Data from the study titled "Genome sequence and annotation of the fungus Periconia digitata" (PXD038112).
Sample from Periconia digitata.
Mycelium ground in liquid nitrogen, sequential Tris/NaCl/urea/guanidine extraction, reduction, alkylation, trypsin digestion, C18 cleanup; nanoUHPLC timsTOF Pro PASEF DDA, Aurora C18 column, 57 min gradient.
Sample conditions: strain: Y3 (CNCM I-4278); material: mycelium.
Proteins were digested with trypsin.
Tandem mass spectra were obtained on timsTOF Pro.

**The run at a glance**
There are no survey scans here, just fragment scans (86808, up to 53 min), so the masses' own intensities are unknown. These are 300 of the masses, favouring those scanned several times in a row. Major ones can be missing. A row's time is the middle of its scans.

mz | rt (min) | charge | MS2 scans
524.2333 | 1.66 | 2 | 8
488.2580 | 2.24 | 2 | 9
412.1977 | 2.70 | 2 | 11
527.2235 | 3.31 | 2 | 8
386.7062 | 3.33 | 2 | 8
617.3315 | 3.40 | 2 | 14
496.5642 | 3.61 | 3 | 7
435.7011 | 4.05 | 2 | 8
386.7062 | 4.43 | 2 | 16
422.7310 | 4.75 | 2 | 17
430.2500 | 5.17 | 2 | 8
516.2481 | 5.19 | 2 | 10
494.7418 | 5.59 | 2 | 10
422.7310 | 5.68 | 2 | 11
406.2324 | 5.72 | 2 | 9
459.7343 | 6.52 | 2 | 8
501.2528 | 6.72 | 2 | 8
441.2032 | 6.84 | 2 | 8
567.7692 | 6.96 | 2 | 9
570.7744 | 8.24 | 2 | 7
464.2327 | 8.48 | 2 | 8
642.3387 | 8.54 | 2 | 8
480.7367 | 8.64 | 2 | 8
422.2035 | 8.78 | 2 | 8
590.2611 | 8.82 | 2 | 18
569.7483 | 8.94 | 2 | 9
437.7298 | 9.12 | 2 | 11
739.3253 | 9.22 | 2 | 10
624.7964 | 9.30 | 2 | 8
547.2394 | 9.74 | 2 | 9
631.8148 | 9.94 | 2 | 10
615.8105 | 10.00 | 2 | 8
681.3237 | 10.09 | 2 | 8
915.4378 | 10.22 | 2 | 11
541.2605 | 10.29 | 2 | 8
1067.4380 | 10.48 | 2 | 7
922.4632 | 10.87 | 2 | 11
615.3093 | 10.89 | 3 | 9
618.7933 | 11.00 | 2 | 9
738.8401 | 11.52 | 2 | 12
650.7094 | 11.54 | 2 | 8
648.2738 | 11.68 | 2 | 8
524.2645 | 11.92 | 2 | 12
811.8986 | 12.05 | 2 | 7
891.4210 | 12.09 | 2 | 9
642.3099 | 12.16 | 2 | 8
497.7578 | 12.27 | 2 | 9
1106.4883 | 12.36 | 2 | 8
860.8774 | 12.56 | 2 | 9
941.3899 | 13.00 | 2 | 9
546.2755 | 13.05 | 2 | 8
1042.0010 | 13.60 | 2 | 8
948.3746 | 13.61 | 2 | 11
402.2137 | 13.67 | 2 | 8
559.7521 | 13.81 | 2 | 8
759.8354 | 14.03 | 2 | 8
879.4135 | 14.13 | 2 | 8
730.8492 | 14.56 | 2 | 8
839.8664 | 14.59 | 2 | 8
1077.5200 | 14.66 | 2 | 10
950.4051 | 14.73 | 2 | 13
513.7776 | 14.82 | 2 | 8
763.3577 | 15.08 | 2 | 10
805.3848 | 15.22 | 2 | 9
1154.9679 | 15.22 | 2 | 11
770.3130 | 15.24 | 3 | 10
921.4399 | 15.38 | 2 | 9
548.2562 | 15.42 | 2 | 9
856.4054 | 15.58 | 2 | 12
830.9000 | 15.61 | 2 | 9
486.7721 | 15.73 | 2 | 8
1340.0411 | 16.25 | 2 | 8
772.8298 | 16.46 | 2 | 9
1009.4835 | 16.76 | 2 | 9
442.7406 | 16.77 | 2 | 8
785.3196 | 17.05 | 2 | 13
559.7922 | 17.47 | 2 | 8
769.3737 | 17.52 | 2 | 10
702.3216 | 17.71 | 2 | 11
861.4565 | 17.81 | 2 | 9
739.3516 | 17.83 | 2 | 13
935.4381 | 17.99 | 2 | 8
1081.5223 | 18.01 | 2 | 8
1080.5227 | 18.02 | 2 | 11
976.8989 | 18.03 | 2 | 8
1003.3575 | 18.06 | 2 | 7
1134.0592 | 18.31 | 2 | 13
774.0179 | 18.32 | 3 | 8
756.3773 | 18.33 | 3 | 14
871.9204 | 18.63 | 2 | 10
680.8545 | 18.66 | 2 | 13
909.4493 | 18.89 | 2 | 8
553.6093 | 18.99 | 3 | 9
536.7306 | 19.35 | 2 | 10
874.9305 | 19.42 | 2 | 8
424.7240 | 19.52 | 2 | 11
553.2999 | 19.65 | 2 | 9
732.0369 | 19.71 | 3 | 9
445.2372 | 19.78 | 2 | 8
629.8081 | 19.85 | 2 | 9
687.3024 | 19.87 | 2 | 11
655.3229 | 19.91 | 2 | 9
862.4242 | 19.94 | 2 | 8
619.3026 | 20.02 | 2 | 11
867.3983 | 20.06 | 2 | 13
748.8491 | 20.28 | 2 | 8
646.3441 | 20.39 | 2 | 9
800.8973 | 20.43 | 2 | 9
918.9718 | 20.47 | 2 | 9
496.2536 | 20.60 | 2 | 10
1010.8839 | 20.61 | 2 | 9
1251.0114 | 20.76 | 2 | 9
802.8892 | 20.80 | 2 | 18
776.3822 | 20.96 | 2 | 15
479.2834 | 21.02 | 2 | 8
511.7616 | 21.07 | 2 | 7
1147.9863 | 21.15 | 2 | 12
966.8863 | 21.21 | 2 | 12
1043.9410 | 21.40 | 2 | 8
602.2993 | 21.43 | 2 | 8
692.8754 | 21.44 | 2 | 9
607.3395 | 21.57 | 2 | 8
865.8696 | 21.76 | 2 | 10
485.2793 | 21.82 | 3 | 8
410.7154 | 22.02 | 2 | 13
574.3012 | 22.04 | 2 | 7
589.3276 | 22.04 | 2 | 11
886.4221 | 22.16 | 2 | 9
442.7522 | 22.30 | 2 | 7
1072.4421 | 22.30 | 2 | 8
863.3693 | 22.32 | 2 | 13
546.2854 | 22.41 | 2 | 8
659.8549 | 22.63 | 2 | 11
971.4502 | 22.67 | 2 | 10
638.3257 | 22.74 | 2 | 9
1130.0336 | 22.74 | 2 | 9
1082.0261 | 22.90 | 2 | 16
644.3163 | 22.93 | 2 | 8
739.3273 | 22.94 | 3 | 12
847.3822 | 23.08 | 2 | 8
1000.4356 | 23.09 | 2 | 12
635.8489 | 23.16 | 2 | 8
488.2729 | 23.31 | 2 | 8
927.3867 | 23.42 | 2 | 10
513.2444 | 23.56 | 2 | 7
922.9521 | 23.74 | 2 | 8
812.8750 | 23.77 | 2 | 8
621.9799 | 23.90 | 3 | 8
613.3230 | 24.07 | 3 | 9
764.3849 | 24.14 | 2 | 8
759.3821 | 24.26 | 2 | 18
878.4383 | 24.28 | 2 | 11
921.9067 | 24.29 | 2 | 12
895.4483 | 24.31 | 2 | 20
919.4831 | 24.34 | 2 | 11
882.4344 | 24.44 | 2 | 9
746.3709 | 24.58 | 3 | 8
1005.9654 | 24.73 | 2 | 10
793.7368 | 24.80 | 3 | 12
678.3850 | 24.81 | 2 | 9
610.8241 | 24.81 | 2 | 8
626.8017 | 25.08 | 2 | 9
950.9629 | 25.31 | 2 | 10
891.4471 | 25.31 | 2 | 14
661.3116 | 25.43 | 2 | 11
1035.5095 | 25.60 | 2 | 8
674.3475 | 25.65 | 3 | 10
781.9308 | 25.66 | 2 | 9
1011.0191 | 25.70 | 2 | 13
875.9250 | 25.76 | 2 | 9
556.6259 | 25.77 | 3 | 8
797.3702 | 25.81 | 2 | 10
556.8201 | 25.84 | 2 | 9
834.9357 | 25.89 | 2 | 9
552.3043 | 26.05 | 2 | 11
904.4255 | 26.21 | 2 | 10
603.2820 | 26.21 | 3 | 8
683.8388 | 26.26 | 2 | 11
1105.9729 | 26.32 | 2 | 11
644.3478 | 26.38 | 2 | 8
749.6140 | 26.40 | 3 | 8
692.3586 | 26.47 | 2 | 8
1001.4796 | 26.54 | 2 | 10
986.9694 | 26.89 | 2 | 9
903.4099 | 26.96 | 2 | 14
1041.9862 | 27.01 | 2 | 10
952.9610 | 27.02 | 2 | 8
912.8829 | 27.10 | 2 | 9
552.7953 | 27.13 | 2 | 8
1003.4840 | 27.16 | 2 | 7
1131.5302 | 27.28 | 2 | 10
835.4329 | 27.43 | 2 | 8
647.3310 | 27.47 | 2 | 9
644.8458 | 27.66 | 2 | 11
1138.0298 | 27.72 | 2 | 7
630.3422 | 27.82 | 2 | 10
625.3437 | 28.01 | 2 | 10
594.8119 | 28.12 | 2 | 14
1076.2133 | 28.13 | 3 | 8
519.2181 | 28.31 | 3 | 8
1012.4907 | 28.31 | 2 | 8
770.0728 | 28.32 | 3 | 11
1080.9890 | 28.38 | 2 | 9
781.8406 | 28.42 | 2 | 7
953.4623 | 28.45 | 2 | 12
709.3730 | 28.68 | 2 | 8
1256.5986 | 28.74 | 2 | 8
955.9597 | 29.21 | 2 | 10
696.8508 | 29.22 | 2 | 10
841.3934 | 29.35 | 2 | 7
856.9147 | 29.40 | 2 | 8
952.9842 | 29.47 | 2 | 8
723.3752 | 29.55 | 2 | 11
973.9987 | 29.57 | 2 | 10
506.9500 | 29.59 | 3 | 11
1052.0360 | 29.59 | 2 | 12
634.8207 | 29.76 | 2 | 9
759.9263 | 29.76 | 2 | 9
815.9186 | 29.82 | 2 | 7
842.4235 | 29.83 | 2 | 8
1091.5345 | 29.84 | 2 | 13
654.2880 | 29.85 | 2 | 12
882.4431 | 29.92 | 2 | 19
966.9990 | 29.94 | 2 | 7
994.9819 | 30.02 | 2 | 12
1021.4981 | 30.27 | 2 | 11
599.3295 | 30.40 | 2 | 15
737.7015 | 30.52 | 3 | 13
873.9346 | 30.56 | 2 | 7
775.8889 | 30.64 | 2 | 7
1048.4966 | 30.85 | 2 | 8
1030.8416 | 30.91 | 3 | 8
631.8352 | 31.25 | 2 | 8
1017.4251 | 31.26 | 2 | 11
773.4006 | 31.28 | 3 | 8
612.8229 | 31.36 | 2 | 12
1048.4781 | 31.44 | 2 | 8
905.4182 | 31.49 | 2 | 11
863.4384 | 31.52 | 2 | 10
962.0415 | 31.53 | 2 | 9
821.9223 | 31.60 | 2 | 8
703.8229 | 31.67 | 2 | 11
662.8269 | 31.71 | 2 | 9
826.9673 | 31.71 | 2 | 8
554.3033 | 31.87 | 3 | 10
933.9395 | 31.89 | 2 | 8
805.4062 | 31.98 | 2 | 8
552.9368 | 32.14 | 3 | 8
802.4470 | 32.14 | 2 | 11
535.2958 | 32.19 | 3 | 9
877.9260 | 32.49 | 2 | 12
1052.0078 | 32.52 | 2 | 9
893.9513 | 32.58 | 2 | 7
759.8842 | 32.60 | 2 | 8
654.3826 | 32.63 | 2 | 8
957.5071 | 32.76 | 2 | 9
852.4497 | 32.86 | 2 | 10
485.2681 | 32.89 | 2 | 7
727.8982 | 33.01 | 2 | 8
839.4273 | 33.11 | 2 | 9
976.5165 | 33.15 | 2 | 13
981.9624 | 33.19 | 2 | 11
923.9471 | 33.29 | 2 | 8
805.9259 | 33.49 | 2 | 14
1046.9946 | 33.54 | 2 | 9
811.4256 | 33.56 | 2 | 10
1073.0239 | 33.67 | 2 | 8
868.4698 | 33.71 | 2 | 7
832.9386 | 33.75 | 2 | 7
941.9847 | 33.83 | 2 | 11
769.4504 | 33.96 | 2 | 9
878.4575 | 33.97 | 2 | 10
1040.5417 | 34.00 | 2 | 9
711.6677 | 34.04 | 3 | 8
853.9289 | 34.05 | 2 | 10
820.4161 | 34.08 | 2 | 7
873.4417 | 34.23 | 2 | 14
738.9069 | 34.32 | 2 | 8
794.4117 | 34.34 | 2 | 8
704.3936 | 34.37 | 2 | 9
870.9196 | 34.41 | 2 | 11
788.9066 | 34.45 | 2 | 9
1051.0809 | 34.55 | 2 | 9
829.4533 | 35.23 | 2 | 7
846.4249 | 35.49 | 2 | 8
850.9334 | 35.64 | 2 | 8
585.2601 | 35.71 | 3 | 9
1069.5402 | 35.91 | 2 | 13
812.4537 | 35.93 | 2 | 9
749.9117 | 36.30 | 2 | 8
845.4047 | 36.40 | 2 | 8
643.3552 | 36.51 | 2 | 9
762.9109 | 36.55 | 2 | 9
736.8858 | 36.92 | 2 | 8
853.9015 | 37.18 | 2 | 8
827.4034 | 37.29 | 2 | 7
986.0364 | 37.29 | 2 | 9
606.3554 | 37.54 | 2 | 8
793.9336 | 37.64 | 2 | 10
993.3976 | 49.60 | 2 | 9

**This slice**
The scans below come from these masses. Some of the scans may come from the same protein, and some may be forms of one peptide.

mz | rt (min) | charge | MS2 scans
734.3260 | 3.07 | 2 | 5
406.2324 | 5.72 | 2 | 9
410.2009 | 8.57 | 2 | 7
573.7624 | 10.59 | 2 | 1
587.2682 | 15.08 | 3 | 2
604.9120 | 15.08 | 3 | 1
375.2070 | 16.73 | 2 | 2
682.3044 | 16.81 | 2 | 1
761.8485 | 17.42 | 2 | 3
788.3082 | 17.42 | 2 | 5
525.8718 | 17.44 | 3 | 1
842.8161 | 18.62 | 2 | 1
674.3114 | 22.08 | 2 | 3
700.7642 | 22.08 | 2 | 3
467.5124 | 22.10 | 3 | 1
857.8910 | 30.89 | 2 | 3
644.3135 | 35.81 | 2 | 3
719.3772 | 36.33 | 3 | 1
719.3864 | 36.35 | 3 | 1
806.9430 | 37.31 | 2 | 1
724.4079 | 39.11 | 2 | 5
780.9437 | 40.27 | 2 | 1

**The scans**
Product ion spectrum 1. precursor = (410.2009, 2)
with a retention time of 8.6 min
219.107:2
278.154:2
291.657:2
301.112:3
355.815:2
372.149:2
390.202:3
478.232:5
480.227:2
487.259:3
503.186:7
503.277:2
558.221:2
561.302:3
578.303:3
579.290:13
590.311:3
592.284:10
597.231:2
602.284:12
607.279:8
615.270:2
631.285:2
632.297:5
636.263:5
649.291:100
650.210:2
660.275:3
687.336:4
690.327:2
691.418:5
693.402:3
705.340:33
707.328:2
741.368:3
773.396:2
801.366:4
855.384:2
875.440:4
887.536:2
Annotated peaks: 278.154 -> y2, 301.112 -> int(GNE), 372.149 -> int(GNEA), 478.232 -> y4, 592.284 -> y5, 631.285 -> y6-H2O, 649.291 -> y6
Proposed peptide: GLGNEAMK
Chance of being right: 0.75
Also possible: n/a

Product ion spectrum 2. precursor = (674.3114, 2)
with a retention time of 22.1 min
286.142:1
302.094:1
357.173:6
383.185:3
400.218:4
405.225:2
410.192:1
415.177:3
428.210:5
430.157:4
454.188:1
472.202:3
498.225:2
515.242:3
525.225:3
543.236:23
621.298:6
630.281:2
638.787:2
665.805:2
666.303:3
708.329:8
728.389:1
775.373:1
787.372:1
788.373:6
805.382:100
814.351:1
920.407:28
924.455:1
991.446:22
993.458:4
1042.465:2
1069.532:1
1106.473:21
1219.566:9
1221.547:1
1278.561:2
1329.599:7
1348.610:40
Annotated peaks: 302.094 -> int(DAD), 357.173 -> b4, 400.218 -> a5, 405.225 -> y3, 415.177 -> int(LDAD), 428.210 -> b5, 515.242 -> a6, 525.225 -> b6-H2O, 543.236 -> b6, 621.298 -> y5, 630.281 -> y12-NH3^2, 638.787 -> y12^2, 708.329 -> y6, 787.372 -> y7-H2O, 805.382 -> y7, 814.351 -> b9, 920.407 -> y8, 991.446 -> y9, 1042.465 -> b11, 1106.473 -> y10, 1219.566 -> y11
Proposed peptide: AGLDADPSSEVMR
Chance of being right: 0.99
Also possible: n/a

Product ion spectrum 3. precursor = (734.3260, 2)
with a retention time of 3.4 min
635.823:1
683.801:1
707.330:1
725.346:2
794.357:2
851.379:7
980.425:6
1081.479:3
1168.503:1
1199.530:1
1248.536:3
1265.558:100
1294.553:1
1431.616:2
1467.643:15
Annotated peaks: 683.801 -> y14^2, 707.330 -> y7, 794.357 -> y8, 851.379 -> y9, 980.425 -> y10, 1081.479 -> y11, 1168.503 -> y12, 1248.536 -> y13-NH3, 1265.558 -> y13, 1467.643 -> p
Proposed peptide: TTPSTEGSSSASEAR
Chance of being right: 0.99
Also possible: n/a

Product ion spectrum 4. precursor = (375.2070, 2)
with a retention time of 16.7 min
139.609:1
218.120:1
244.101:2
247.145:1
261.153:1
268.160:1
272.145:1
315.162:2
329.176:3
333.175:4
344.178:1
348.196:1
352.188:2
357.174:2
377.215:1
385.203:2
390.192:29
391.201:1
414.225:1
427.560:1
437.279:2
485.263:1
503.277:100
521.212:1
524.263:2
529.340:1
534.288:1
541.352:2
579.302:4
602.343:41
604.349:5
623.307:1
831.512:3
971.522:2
Annotated peaks: 247.145 -> b2, 315.162 -> y3-H2O, 333.175 -> y3, 357.174 -> int(LGDA), 385.203 -> int(VLGD), 390.192 -> y4, 485.263 -> y5-H2O, 503.277 -> y5, 602.343 -> y6
Proposed peptide: FVLGDAK
Chance of being right: 0.98
Also possible: n/a

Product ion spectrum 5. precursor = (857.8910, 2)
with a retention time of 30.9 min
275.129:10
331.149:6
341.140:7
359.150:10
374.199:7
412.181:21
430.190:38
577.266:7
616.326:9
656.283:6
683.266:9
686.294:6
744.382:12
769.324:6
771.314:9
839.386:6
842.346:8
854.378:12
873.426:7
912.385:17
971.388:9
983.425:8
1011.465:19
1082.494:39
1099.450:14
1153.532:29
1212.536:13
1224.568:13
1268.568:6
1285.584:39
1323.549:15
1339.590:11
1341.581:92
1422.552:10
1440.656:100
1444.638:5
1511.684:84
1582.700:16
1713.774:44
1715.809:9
Annotated peaks: 275.129 -> y3, 341.140 -> b4-H2O, 359.150 -> b4, 374.199 -> y4, 412.181 -> b5-H2O, 430.190 -> b5, 616.326 -> y6, 656.283 -> b7, 744.382 -> y7, 771.314 -> b8, 842.346 -> b9, 873.426 -> y8, 971.388 -> b10, 1099.450 -> b11, 1212.536 -> b12, 1268.568 -> y12-NH3, 1285.584 -> y12, 1323.549 -> b13-H2O, 1339.590 -> y13-NH3, 1341.581 -> b13, 1440.656 -> b14, 1511.684 -> b15, 1582.700 -> b16
Proposed peptide: DGSVAPEDAEQLEVAAN
Chance of being right: 0.99
Also possible: n/a

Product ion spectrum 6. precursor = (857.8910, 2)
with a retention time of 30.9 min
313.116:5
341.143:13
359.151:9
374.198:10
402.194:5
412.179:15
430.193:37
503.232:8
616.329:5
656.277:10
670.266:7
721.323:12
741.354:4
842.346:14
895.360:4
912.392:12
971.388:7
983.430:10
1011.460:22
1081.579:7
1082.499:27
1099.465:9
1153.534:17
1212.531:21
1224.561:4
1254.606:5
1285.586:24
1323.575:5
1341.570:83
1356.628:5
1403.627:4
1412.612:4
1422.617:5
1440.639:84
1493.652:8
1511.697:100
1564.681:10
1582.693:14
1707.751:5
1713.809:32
The same precursor as scan 5 and at about the same time. Shared peaks include scan 5's b12, b13, b14, b15, b16, y4, y6 and y12.
Annotated peaks: 341.143 -> b4-H2O, 359.151 -> b4, 374.198 -> y4, 402.194 -> a5, 412.179 -> b5-H2O, 430.193 -> b5, 616.329 -> y6, 656.277 -> b7, 670.266 -> int(PEDAEQ), 842.346 -> b9, 971.388 -> b10, 1099.465 -> b11, 1212.531 -> b12, 1285.586 -> y12, 1323.575 -> b13-H2O, 1341.570 -> b13, 1356.628 -> y13, 1422.617 -> b14-H2O, 1440.639 -> b14, 1493.652 -> b15-H2O, 1511.697 -> b15, 1564.681 -> b16-H2O, 1582.693 -> b16
Proposed peptide: DGSVAPEDAEQLEVAAN
Chance of being right: 0.99
Also possible: n/a

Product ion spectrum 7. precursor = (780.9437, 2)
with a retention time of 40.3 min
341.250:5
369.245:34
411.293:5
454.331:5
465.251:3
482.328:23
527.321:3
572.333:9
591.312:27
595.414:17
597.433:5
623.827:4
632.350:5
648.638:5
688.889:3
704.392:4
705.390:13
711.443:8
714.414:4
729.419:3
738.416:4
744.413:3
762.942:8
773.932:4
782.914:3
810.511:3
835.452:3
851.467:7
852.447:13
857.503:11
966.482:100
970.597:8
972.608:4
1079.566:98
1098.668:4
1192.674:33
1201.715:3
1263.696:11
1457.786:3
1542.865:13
Annotated peaks: 369.245 -> b4, 411.293 -> int(LAIL), 482.328 -> b5, 591.312 -> y5, 595.414 -> b6, 623.827 -> y11-NH3^2, 632.350 -> y11^2, 688.889 -> y12^2, 704.392 -> y6, 851.467 -> y7, 857.503 -> b8, 966.482 -> y8, 970.597 -> b9, 1079.566 -> y9, 1098.668 -> b10, 1192.674 -> y10, 1263.696 -> y11
Proposed peptide: LALAILDFLQTSQK
Chance of being right: 0.99
Also possible: n/a

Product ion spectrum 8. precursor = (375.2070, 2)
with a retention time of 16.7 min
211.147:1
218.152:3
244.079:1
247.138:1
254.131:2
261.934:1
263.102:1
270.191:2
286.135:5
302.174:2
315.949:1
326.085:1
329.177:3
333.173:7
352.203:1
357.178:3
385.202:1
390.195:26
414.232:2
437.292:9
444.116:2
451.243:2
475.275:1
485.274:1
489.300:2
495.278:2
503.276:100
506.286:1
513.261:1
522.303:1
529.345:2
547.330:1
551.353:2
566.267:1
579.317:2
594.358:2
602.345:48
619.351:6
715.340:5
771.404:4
The same precursor as scan 4 and at about the same time. The peaks in common include scan 4's b2, y3, y4, y5 and y6.
Annotated peaks: 247.138 -> b2, 286.135 -> int(LGD), 333.173 -> y3, 385.202 -> int(VLGD), 390.195 -> y4, 485.274 -> y5-H2O, 503.276 -> y5, 602.345 -> y6
Proposed peptide: FVLGDAK
Chance of being right: 0.99
Also possible: n/a

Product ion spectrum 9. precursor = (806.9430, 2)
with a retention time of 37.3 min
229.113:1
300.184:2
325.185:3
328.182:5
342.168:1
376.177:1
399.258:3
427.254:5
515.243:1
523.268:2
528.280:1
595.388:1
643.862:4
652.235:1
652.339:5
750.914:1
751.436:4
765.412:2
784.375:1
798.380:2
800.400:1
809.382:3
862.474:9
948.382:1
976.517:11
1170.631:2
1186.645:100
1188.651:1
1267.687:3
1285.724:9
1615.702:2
Annotated peaks: 325.185 -> int(PLN), 328.182 -> b3, 399.258 -> a4, 427.254 -> b4, 652.339 -> y5, 751.436 -> b7, 765.412 -> y6, 862.474 -> y7, 976.517 -> y8, 1186.645 -> y10, 1285.724 -> y11
Proposed peptide: LDVVPLNPIYLSNR
Chance of being right: 0.90
Also possible: n/a

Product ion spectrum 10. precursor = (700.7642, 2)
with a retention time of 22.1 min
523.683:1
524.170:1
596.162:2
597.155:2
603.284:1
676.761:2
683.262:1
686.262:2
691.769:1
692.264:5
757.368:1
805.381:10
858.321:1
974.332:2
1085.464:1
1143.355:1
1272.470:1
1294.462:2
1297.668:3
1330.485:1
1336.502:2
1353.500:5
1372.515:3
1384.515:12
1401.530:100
Annotated peaks: no ion series assigned
Proposed peptide: none found

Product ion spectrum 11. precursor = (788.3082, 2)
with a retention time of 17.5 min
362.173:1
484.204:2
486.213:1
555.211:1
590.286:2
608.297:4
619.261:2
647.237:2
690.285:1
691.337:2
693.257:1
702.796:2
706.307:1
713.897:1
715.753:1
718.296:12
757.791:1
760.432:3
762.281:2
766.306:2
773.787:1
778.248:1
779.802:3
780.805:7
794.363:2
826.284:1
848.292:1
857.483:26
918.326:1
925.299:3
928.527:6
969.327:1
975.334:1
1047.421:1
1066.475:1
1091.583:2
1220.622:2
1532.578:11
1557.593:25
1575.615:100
Annotated peaks: 486.213 -> b5, 590.286 -> y5-H2O, 608.297 -> y5, 779.802 -> p-NH3^2, 918.326 -> y8, 1575.615 -> p
Proposed peptide: GDAELATAADPNYSK and an iron(III) ion in place of three protons (+52.911 Da), position not fixed by the fragments
Chance of being right: 0.40
Also possible: n/a

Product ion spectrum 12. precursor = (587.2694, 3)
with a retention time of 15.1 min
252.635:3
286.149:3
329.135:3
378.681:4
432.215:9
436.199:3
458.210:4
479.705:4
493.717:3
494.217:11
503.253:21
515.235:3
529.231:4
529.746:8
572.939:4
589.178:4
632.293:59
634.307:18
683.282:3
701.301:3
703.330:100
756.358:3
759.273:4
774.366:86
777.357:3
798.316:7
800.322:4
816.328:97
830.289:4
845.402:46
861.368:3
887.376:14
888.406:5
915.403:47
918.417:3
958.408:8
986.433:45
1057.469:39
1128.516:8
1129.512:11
Annotated peaks: 378.681 -> y8-H2O^2, 432.215 -> y4, 493.717 -> b10^2, 503.253 -> y5, 632.293 -> y6, 701.301 -> b7, 703.330 -> y7, 756.358 -> y8-H2O, 774.366 -> y8, 798.316 -> b8-H2O, 816.328 -> b8, 845.402 -> y9, 915.403 -> b9, 986.433 -> b10, 1057.469 -> b11
Proposed peptide: KVDDEGGDVAAAEADAAR
Chance of being right: 0.90
Also possible: n/a

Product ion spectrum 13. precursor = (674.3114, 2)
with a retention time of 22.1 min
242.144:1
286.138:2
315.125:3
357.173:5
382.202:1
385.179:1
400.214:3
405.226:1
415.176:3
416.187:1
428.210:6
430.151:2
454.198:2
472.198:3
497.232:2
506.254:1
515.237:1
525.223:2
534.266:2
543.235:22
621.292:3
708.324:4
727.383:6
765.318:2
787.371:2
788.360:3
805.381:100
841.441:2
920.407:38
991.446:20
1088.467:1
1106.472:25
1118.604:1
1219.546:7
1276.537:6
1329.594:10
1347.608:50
The same precursor as scan 2 and at about the same time. Shared peaks include scan 2's y3, y5, y6, y7, y8, y9, y10 and y11.
Annotated peaks: 242.144 -> b3, 286.138 -> int(GLD), 357.173 -> b4, 400.214 -> a5, 405.226 -> y3, 415.176 -> int(LDAD), 428.210 -> b5, 525.223 -> b6-H2O, 534.266 -> y4, 543.235 -> b6, 621.292 -> y5, 708.324 -> y6, 787.371 -> y7-H2O, 788.360 -> y7-NH3, 805.381 -> y7, 920.407 -> y8, 991.446 -> y9, 1088.467 -> y10-H2O, 1106.472 -> y10, 1219.546 -> y11, 1347.608 -> p
Proposed peptide: AGLDADPSSEVMR
Chance of being right: 0.99
Also possible: n/a

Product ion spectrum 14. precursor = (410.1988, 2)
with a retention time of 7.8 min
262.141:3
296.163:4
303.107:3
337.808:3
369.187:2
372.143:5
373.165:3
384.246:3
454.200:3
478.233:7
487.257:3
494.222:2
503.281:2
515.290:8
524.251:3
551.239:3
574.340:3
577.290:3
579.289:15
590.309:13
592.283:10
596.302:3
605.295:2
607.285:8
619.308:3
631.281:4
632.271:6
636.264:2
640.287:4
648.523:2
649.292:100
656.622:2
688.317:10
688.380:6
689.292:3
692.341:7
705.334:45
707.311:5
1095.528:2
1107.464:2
Annotated peaks: 454.200 -> b5-NH3, 478.233 -> y4, 524.251 -> b6-H2O, 592.283 -> y5, 631.281 -> y6-H2O, 632.271 -> y6-NH3, 649.292 -> y6
Proposed peptide: GLGNEAMK
Chance of being right: 0.70
Also possible: n/a

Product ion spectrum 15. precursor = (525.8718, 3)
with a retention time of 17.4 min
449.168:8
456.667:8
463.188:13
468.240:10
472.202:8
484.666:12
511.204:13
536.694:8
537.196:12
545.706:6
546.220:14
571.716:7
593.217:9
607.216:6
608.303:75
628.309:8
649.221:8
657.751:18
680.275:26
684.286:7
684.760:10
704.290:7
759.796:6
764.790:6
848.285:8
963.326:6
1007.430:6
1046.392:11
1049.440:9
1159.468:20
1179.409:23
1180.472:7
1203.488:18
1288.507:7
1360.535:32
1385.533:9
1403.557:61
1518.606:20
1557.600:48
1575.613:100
Annotated peaks: no ion series assigned
Proposed peptide: none found

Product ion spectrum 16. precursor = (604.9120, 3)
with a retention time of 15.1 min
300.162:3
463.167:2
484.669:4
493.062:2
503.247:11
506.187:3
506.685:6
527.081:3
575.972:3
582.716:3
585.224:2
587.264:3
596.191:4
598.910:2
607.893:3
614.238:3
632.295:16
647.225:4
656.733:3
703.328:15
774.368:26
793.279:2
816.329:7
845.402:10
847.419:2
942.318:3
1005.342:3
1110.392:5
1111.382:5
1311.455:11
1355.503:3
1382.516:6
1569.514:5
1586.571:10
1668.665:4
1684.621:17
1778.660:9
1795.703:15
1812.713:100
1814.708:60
Against scan 12, the neutral mass is about 52.93 Da heavier. The peaks in common include that scan's y6, y7, y8 and y9. Moved by the same mass: scan 12's b11 to 1110.392.
Annotated peaks: 300.162 -> y3-NH3, 484.669 -> b9^2, 582.716 -> b12-NH3^2, 585.224 -> y12^2, 587.264 -> b5, 598.910 -> p-H2O^3, 632.295 -> y6, 647.225 -> b13-NH3^2, 703.328 -> y7, 774.368 -> y8, 793.279 -> y16^2, 845.402 -> y9, 1110.392 -> b11, 1355.503 -> y14, 1684.621 -> y17, 1812.713 -> p
Proposed peptide: KVDDEGGDVAAAEADAAR and an iron(III) ion in place of three protons (+52.911 Da), position not fixed by the fragments
Chance of being right: 0.90
Also possible: n/a

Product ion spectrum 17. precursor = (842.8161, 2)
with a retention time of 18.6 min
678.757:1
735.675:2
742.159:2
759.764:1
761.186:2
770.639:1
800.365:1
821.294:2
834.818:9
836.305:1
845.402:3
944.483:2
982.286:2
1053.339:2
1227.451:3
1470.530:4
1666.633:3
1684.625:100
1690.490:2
Annotated peaks: 845.402 -> y9, 944.483 -> y10, 982.286 -> b10, 1053.339 -> b11, 1470.530 -> y15, 1684.625 -> p
Proposed peptide: VDDEGGDVAAAEADAAR and an iron(III) ion in place of three protons (+52.911 Da), position not fixed by the fragments
Chance of being right: 0.40
Also possible: n/a

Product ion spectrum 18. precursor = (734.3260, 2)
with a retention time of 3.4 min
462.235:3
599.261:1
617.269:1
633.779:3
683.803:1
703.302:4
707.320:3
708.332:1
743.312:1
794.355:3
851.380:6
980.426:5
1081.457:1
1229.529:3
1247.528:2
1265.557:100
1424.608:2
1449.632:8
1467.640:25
The same precursor as scan 3 and at about the same time. The peaks in common include that scan's y7, y8, y9, y10, y11, y13 and y14^2.
Annotated peaks: 462.235 -> y4, 599.261 -> b6-H2O, 617.269 -> b6, 683.803 -> y14^2, 707.320 -> y7, 743.312 -> b8-H2O, 794.355 -> y8, 851.380 -> y9, 980.426 -> y10, 1081.457 -> y11, 1247.528 -> y13-H2O, 1265.557 -> y13, 1467.640 -> p
Proposed peptide: TTPSTEGSSSASEAR
Chance of being right: 0.99
Also possible: n/a

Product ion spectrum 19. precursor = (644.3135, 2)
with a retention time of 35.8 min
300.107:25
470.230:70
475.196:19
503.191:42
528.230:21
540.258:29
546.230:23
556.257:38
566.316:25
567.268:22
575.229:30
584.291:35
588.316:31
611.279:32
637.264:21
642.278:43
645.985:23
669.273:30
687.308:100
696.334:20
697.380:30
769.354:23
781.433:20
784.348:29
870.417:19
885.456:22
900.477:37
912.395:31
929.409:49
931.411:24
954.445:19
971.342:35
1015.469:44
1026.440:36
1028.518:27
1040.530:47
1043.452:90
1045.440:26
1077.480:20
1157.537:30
Annotated peaks: 475.196 -> a5, 503.191 -> b5, 584.291 -> y6-NH3, 687.308 -> b7, 697.380 -> y7-NH3, 900.477 -> y9, 912.395 -> b10-NH3, 929.409 -> b10, 1026.440 -> b11-NH3, 1028.518 -> y10, 1043.452 -> b11
Proposed peptide: AGMQDALGGQNLL
Chance of being right: 0.99
Also possible: n/a

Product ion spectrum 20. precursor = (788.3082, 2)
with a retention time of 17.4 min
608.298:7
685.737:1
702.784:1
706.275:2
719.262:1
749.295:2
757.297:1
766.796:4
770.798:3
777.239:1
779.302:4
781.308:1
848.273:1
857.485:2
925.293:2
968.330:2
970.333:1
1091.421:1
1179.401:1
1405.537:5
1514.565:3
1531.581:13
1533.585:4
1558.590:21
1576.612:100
Annotated peaks: no ion series assigned
Proposed peptide: no reliable match

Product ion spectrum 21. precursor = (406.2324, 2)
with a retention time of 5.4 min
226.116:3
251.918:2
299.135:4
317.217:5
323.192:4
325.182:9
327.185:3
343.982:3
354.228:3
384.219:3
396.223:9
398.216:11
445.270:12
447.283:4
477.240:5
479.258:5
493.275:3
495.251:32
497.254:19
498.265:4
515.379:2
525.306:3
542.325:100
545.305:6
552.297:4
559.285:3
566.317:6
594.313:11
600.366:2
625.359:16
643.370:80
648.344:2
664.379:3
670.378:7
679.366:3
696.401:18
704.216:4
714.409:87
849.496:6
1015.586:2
Annotated peaks: 226.116 -> int(PQ), 317.217 -> y3, 325.182 -> int(PQV), 396.223 -> int(PQVA), 445.270 -> y4, 477.240 -> b5-H2O, 495.251 -> b5, 525.306 -> y5-NH3, 542.325 -> y5, 594.313 -> b6, 625.359 -> y6-H2O, 643.370 -> y6, 696.401 -> y7-H2O, 714.409 -> y7
Proposed peptide: PATPQVAK
Chance of being right: 0.99
Also possible: n/a

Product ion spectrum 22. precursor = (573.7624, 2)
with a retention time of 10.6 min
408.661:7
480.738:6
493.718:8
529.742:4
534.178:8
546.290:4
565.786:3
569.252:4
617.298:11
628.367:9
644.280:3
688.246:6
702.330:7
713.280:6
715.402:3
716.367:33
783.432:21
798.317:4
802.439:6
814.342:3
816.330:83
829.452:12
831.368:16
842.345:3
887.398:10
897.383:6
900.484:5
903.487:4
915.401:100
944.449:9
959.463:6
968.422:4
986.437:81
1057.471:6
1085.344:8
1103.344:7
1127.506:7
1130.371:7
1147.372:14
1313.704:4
Relative to scan 12, the neutral mass is about 613.28 Da lighter. The peaks in common include that scan's b8, b9, b10, b10^2 and b11.
Annotated peaks: 408.661 -> b8^2, 493.718 -> b10^2, 569.252 -> b5-H2O, 644.280 -> b6, 798.317 -> b8-H2O, 816.330 -> b8, 887.398 -> a9, 897.383 -> b9-H2O, 915.401 -> b9, 968.422 -> b10-H2O, 986.437 -> b10, 1057.471 -> b11
Proposed peptide: KVDDEGGDVAAA
Chance of being right: 0.85
Also possible: n/a

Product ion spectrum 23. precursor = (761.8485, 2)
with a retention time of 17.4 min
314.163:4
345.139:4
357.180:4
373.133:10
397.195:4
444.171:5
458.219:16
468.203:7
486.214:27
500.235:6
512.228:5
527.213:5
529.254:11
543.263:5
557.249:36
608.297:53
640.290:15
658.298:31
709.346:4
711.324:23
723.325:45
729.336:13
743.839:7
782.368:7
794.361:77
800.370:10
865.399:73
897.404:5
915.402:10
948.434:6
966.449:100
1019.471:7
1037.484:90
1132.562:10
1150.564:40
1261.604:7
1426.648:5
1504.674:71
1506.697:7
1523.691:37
Annotated peaks: 345.139 -> a4, 373.133 -> b4, 458.219 -> a5, 468.203 -> b5-H2O, 486.214 -> b5, 529.254 -> a6, 557.249 -> b6, 608.297 -> y5, 640.290 -> b7-H2O, 658.298 -> b7, 711.324 -> b8-H2O, 723.325 -> y6, 729.336 -> b8, 782.368 -> b9-H2O, 794.361 -> y7, 800.370 -> b9, 865.399 -> y8, 915.402 -> b10, 948.434 -> y9-H2O, 966.449 -> y9, 1019.471 -> y10-H2O, 1037.484 -> y10, 1132.562 -> y11-H2O, 1150.564 -> y11, 1261.604 -> y12-H2O
Proposed peptide: GDAELATAADPNYSK
Chance of being right: 0.99
Also possible: n/a

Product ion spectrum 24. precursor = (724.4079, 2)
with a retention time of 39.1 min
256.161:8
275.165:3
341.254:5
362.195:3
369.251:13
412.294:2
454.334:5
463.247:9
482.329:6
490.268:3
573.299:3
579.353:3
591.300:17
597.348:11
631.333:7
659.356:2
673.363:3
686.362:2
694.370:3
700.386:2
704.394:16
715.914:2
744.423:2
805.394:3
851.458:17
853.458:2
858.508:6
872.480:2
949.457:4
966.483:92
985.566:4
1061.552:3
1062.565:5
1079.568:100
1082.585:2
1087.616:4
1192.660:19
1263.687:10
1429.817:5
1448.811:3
Against scan 7, this peptide measures about 113.07 Da lighter. The peaks in common include scan 7's y5, y6, y7, y8, y9, y10 and y11. Moved by the same mass: that scan's b5 to 369.251 (b4 here), b8 to 744.423 (b7 here).
Annotated peaks: 256.161 -> b3, 275.165 -> y2, 341.254 -> a4, 362.195 -> y3, 369.251 -> b4, 454.334 -> a5, 463.247 -> y4, 482.329 -> b5, 573.299 -> y5-H2O, 579.353 -> b6-H2O, 591.300 -> y5, 597.348 -> b6, 704.394 -> y6, 744.423 -> b7, 851.458 -> y7, 949.457 -> y8-NH3, 966.483 -> y8, 985.566 -> b9, 1061.552 -> y9-H2O, 1079.568 -> y9, 1192.660 -> y10, 1263.687 -> y11
Proposed peptide: ALAILDFLQTSQK
Chance of being right: 0.99
Also possible: n/a

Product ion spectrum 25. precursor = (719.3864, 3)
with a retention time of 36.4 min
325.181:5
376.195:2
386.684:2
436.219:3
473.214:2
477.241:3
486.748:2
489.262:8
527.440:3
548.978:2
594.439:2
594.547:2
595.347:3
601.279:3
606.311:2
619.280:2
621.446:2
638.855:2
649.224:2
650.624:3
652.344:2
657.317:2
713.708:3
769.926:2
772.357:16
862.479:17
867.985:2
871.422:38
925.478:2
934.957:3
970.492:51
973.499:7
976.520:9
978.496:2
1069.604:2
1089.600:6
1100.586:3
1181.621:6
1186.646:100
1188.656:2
Relative to scan 9, the neutral mass is about 543.27 Da heavier. Shared peaks include that scan's y5, y7, y8 and y10.
Annotated peaks: 376.195 -> y3, 386.684 -> b7^2, 436.219 -> b8^2, 473.214 -> b4, 652.344 -> y5, 713.708 -> p-NH3^3, 772.357 -> b7, 862.479 -> y7, 871.422 -> b8, 925.478 -> b17-H2O^2, 970.492 -> b9, 976.520 -> y8, 1089.600 -> y9, 1186.646 -> y10
Proposed peptide: HYTAALDVVPLNPIYLSNR
Chance of being right: 0.99
Also possible: n/a

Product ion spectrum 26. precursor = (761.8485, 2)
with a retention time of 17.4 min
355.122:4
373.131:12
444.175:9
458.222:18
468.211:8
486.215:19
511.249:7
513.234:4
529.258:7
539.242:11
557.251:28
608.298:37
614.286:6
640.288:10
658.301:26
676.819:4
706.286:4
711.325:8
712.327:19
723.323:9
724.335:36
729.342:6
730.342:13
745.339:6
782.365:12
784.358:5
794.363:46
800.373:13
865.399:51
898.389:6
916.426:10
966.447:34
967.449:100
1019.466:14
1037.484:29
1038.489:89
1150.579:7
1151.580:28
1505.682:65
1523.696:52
Same precursor as scan 23 and at about the same time. Recurring here: that scan's b9, y5, y6, y7, y8, y9, y10 and y11.
Annotated peaks: 355.122 -> b4-H2O, 373.131 -> b4, 458.222 -> a5, 468.211 -> b5-H2O, 486.215 -> b5, 511.249 -> y4, 529.258 -> a6, 539.242 -> b6-H2O, 557.251 -> b6, 608.298 -> y5, 640.288 -> b7-H2O, 658.301 -> b7, 711.325 -> b8-H2O, 723.323 -> y6, 724.335 -> y14-H2O^2, 729.342 -> b8, 782.365 -> b9-H2O, 794.363 -> y7, 800.373 -> b9, 865.399 -> y8, 966.447 -> y9, 1019.466 -> y10-H2O, 1037.484 -> y10, 1150.579 -> y11
Proposed peptide: GDAELATAADPNYSK
Chance of being right: 0.99
Also possible: n/a

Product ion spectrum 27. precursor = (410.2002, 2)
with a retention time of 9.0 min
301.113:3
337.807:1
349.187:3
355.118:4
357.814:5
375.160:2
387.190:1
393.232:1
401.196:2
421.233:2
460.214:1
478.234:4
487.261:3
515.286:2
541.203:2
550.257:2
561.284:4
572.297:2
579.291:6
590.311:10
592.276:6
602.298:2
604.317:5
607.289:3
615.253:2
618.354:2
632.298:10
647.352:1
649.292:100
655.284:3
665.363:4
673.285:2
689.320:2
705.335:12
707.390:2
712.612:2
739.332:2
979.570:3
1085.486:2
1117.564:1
Annotated peaks: 301.113 -> int(GNE), 349.187 -> y3, 401.196 -> p-H2O^2, 460.214 -> y4-H2O, 478.234 -> y4, 592.276 -> y5, 649.292 -> y6, 655.284 -> b7-H2O, 673.285 -> b7
Proposed peptide: GLGNEAMK
Chance of being right: 0.90
Also possible: n/a

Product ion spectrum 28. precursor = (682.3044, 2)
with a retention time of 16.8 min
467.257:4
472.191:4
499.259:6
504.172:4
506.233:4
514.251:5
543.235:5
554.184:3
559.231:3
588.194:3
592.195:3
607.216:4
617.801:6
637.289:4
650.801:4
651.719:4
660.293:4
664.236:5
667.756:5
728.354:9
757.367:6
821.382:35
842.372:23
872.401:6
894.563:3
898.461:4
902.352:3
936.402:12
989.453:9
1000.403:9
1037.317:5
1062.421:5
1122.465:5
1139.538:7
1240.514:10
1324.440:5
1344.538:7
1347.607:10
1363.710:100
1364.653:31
Against scan 2, the neutral mass is about 15.99 Da heavier. The peaks in common include that scan's b6. Moved by the same mass: scan 2's y5 to 637.289, y7 to 821.382, y8 to 936.402, y10 to 1122.465.
Annotated peaks: 543.235 -> b6, 637.289 -> y5, 821.382 -> y7, 872.401 -> y8-CH4SO, 936.402 -> y8, 1122.465 -> y10
Proposed peptide: AGLDADPSSEVM(+15.99)R
Chance of being right: 0.90
Also possible: n/a

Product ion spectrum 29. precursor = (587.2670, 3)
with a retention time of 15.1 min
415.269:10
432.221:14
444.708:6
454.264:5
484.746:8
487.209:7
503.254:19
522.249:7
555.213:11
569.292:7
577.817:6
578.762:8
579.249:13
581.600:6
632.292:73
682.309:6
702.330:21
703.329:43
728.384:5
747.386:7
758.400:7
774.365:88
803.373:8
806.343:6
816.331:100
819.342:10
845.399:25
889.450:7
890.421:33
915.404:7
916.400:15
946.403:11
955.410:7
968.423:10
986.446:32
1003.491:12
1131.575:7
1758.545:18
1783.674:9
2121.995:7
The same precursor as scan 12 and at about the same time. Shared peaks include that scan's b9, b10, y4, y5, y6, y7, y8 and y9.
Annotated peaks: 432.221 -> y4, 503.254 -> y5, 578.762 -> y13-NH3^2, 581.600 -> p-NH3^3, 632.292 -> y6, 703.329 -> y7, 774.365 -> y8, 816.331 -> b8, 845.399 -> y9, 915.404 -> b9, 968.423 -> b10-H2O, 986.446 -> b10
Proposed peptide: KVDDEGGDVAAAEADAAR
Chance of being right: 0.90
Also possible: n/a

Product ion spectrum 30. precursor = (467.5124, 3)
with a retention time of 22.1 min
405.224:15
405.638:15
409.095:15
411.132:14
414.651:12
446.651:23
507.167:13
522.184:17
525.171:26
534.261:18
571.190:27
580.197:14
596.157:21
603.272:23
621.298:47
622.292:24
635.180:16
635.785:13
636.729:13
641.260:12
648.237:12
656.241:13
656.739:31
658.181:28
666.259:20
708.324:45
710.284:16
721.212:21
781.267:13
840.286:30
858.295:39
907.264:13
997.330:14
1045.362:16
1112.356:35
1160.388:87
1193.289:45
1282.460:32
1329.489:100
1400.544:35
Against scan 2, this peptide measures about 52.91 Da heavier. Recurring here: scan 2's y3, y5 and y6. Moved by the same mass: that scan's b6 to 596.157.
Annotated peaks: 405.224 -> y3, 534.261 -> y4, 571.190 -> y10-H2O^2, 580.197 -> y10^2, 596.157 -> b6, 621.298 -> y5, 636.729 -> y11^2, 656.241 -> y12-H2O^2, 656.739 -> y12-NH3^2, 708.324 -> y6, 1329.489 -> y12
Proposed peptide: AGLDADPSSEVMR with an iron(III) ion in place of three protons (+52.911 Da) (unlocalised)
Chance of being right: 0.90
Also possible: n/a

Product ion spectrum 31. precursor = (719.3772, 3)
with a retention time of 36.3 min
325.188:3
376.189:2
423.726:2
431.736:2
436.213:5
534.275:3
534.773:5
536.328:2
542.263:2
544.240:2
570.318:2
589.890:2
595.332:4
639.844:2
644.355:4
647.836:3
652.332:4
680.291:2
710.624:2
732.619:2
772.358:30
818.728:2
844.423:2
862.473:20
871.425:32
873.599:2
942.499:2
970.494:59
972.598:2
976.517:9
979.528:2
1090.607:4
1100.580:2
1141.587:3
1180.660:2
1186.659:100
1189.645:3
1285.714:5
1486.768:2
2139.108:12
The same precursor as scan 25 and at about the same time. Shared peaks include scan 25's b8, b8^2, b9, y3, y5, y7, y8 and y10.
Annotated peaks: 376.189 -> y3, 431.736 -> y7^2, 436.213 -> b8^2, 534.275 -> b10^2, 544.240 -> b5, 647.836 -> b12^2, 652.332 -> y5, 772.358 -> b7, 862.473 -> y7, 871.425 -> b8, 942.499 -> a9, 970.494 -> b9, 976.517 -> y8, 1186.659 -> y10, 1285.714 -> y11, 1486.768 -> b14-H2O
Proposed peptide: HYTAALDVVPLNPIYLSNR
Chance of being right: 0.90
Also possible: n/a

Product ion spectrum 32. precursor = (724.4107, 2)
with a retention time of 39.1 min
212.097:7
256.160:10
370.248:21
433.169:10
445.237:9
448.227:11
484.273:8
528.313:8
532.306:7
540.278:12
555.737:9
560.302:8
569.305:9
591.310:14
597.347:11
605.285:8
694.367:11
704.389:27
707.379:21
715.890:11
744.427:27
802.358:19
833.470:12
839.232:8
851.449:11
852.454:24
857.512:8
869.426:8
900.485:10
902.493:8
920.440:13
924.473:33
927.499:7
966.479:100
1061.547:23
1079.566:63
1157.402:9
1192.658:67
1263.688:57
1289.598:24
Same precursor as scan 24 and at about the same time. Recurring here: that scan's b7, y5, y6, y7, y8, y9, y10 and y11.
Annotated peaks: 256.160 -> b3, 445.237 -> y4-H2O, 540.278 -> y9^2, 591.310 -> y5, 597.347 -> b6, 704.389 -> y6, 715.890 -> p-NH3^2, 744.427 -> b7, 851.449 -> y7, 857.512 -> b8, 966.479 -> y8, 1061.547 -> y9-H2O, 1079.566 -> y9, 1192.658 -> y10, 1263.688 -> y11
Proposed peptide: ALAILDFLQTSQK
Chance of being right: 0.99
Also possible: n/a

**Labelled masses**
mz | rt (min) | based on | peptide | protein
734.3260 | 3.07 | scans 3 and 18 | TTPSTEGSSSASEAR | STI1 domain-containing protein (A0A9W4XDS8)
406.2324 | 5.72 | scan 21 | PATPQVAK | STI1 domain-containing protein (A0A9W4XDS8)
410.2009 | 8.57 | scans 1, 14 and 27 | GLGNEAMK | STI1 domain-containing protein (A0A9W4XDS8)
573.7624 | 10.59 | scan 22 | KVDDEGGDVAAA | STI1 domain-containing protein (A0A9W4XDS8)
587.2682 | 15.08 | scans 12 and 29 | KVDDEGGDVAAAEADAAR | STI1 domain-containing protein (A0A9W4XDS8)
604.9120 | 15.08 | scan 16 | KVDDEGGDVAAAEADAAR, carrying an iron(III) ion in place of three protons (+52.911 Da) at an undetermined site | STI1 domain-containing protein (A0A9W4XDS8)
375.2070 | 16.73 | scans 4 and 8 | FVLGDAK | STI1 domain-containing protein (A0A9W4XDS8)
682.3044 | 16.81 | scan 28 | AGLDADPSSEVM(+15.99)R | STI1 domain-containing protein (A0A9W4XDS8)
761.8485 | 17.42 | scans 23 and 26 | GDAELATAADPNYSK | STI1 domain-containing protein (A0A9W4XDS8)
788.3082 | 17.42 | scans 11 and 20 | GDAELATAADPNYSK with an iron(III) ion in place of three protons (+52.911 Da) (unlocalised) (only a guess) | STI1 domain-containing protein (A0A9W4XDS8), if the peptide is right
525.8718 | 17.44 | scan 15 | not assigned | -
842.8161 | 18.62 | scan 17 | VDDEGGDVAAAEADAAR and an iron(III) ion in place of three protons (+52.911 Da), position not fixed by the fragments (only a guess) | STI1 domain-containing protein (A0A9W4XDS8), if the peptide is right
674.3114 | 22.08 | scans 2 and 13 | AGLDADPSSEVMR | STI1 domain-containing protein (A0A9W4XDS8)
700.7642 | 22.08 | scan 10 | not assigned | -
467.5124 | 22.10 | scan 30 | AGLDADPSSEVMR, carrying an iron(III) ion in place of three protons (+52.911 Da) at an undetermined site | STI1 domain-containing protein (A0A9W4XDS8)
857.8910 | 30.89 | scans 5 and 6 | DGSVAPEDAEQLEVAAN | STI1 domain-containing protein (A0A9W4XDS8)
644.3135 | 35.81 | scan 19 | AGMQDALGGQNLL | STI1 domain-containing protein (A0A9W4XDS8)
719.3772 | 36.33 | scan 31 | HYTAALDVVPLNPIYLSNR | STI1 domain-containing protein (A0A9W4XDS8)
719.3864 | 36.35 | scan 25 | HYTAALDVVPLNPIYLSNR | STI1 domain-containing protein (A0A9W4XDS8)
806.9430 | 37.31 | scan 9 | LDVVPLNPIYLSNR | STI1 domain-containing protein (A0A9W4XDS8)
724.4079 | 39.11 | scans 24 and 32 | ALAILDFLQTSQK | STI1 domain-containing protein (A0A9W4XDS8)
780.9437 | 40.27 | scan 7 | LALAILDFLQTSQK | STI1 domain-containing protein (A0A9W4XDS8)

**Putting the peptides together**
- Scans 2, 3, 4, 5, 6, 7, 8, 9, 12, 13, 16, 18, 19, 21, 22, 23, 24, 25, 26, 27, 28, 29, 30, 31 and 32: 14 peptides of STI1 domain-containing protein (PDIGIT_LOCUS1198, A0A9W4XDS8). These scans cover residues 64-94, 108-120, 133-155, 173-180, 190-208, 223-237, 247-253, 261-273 and 282-299 of its 453 residues. Scans 1, 11, 14 and 17 may belong here too.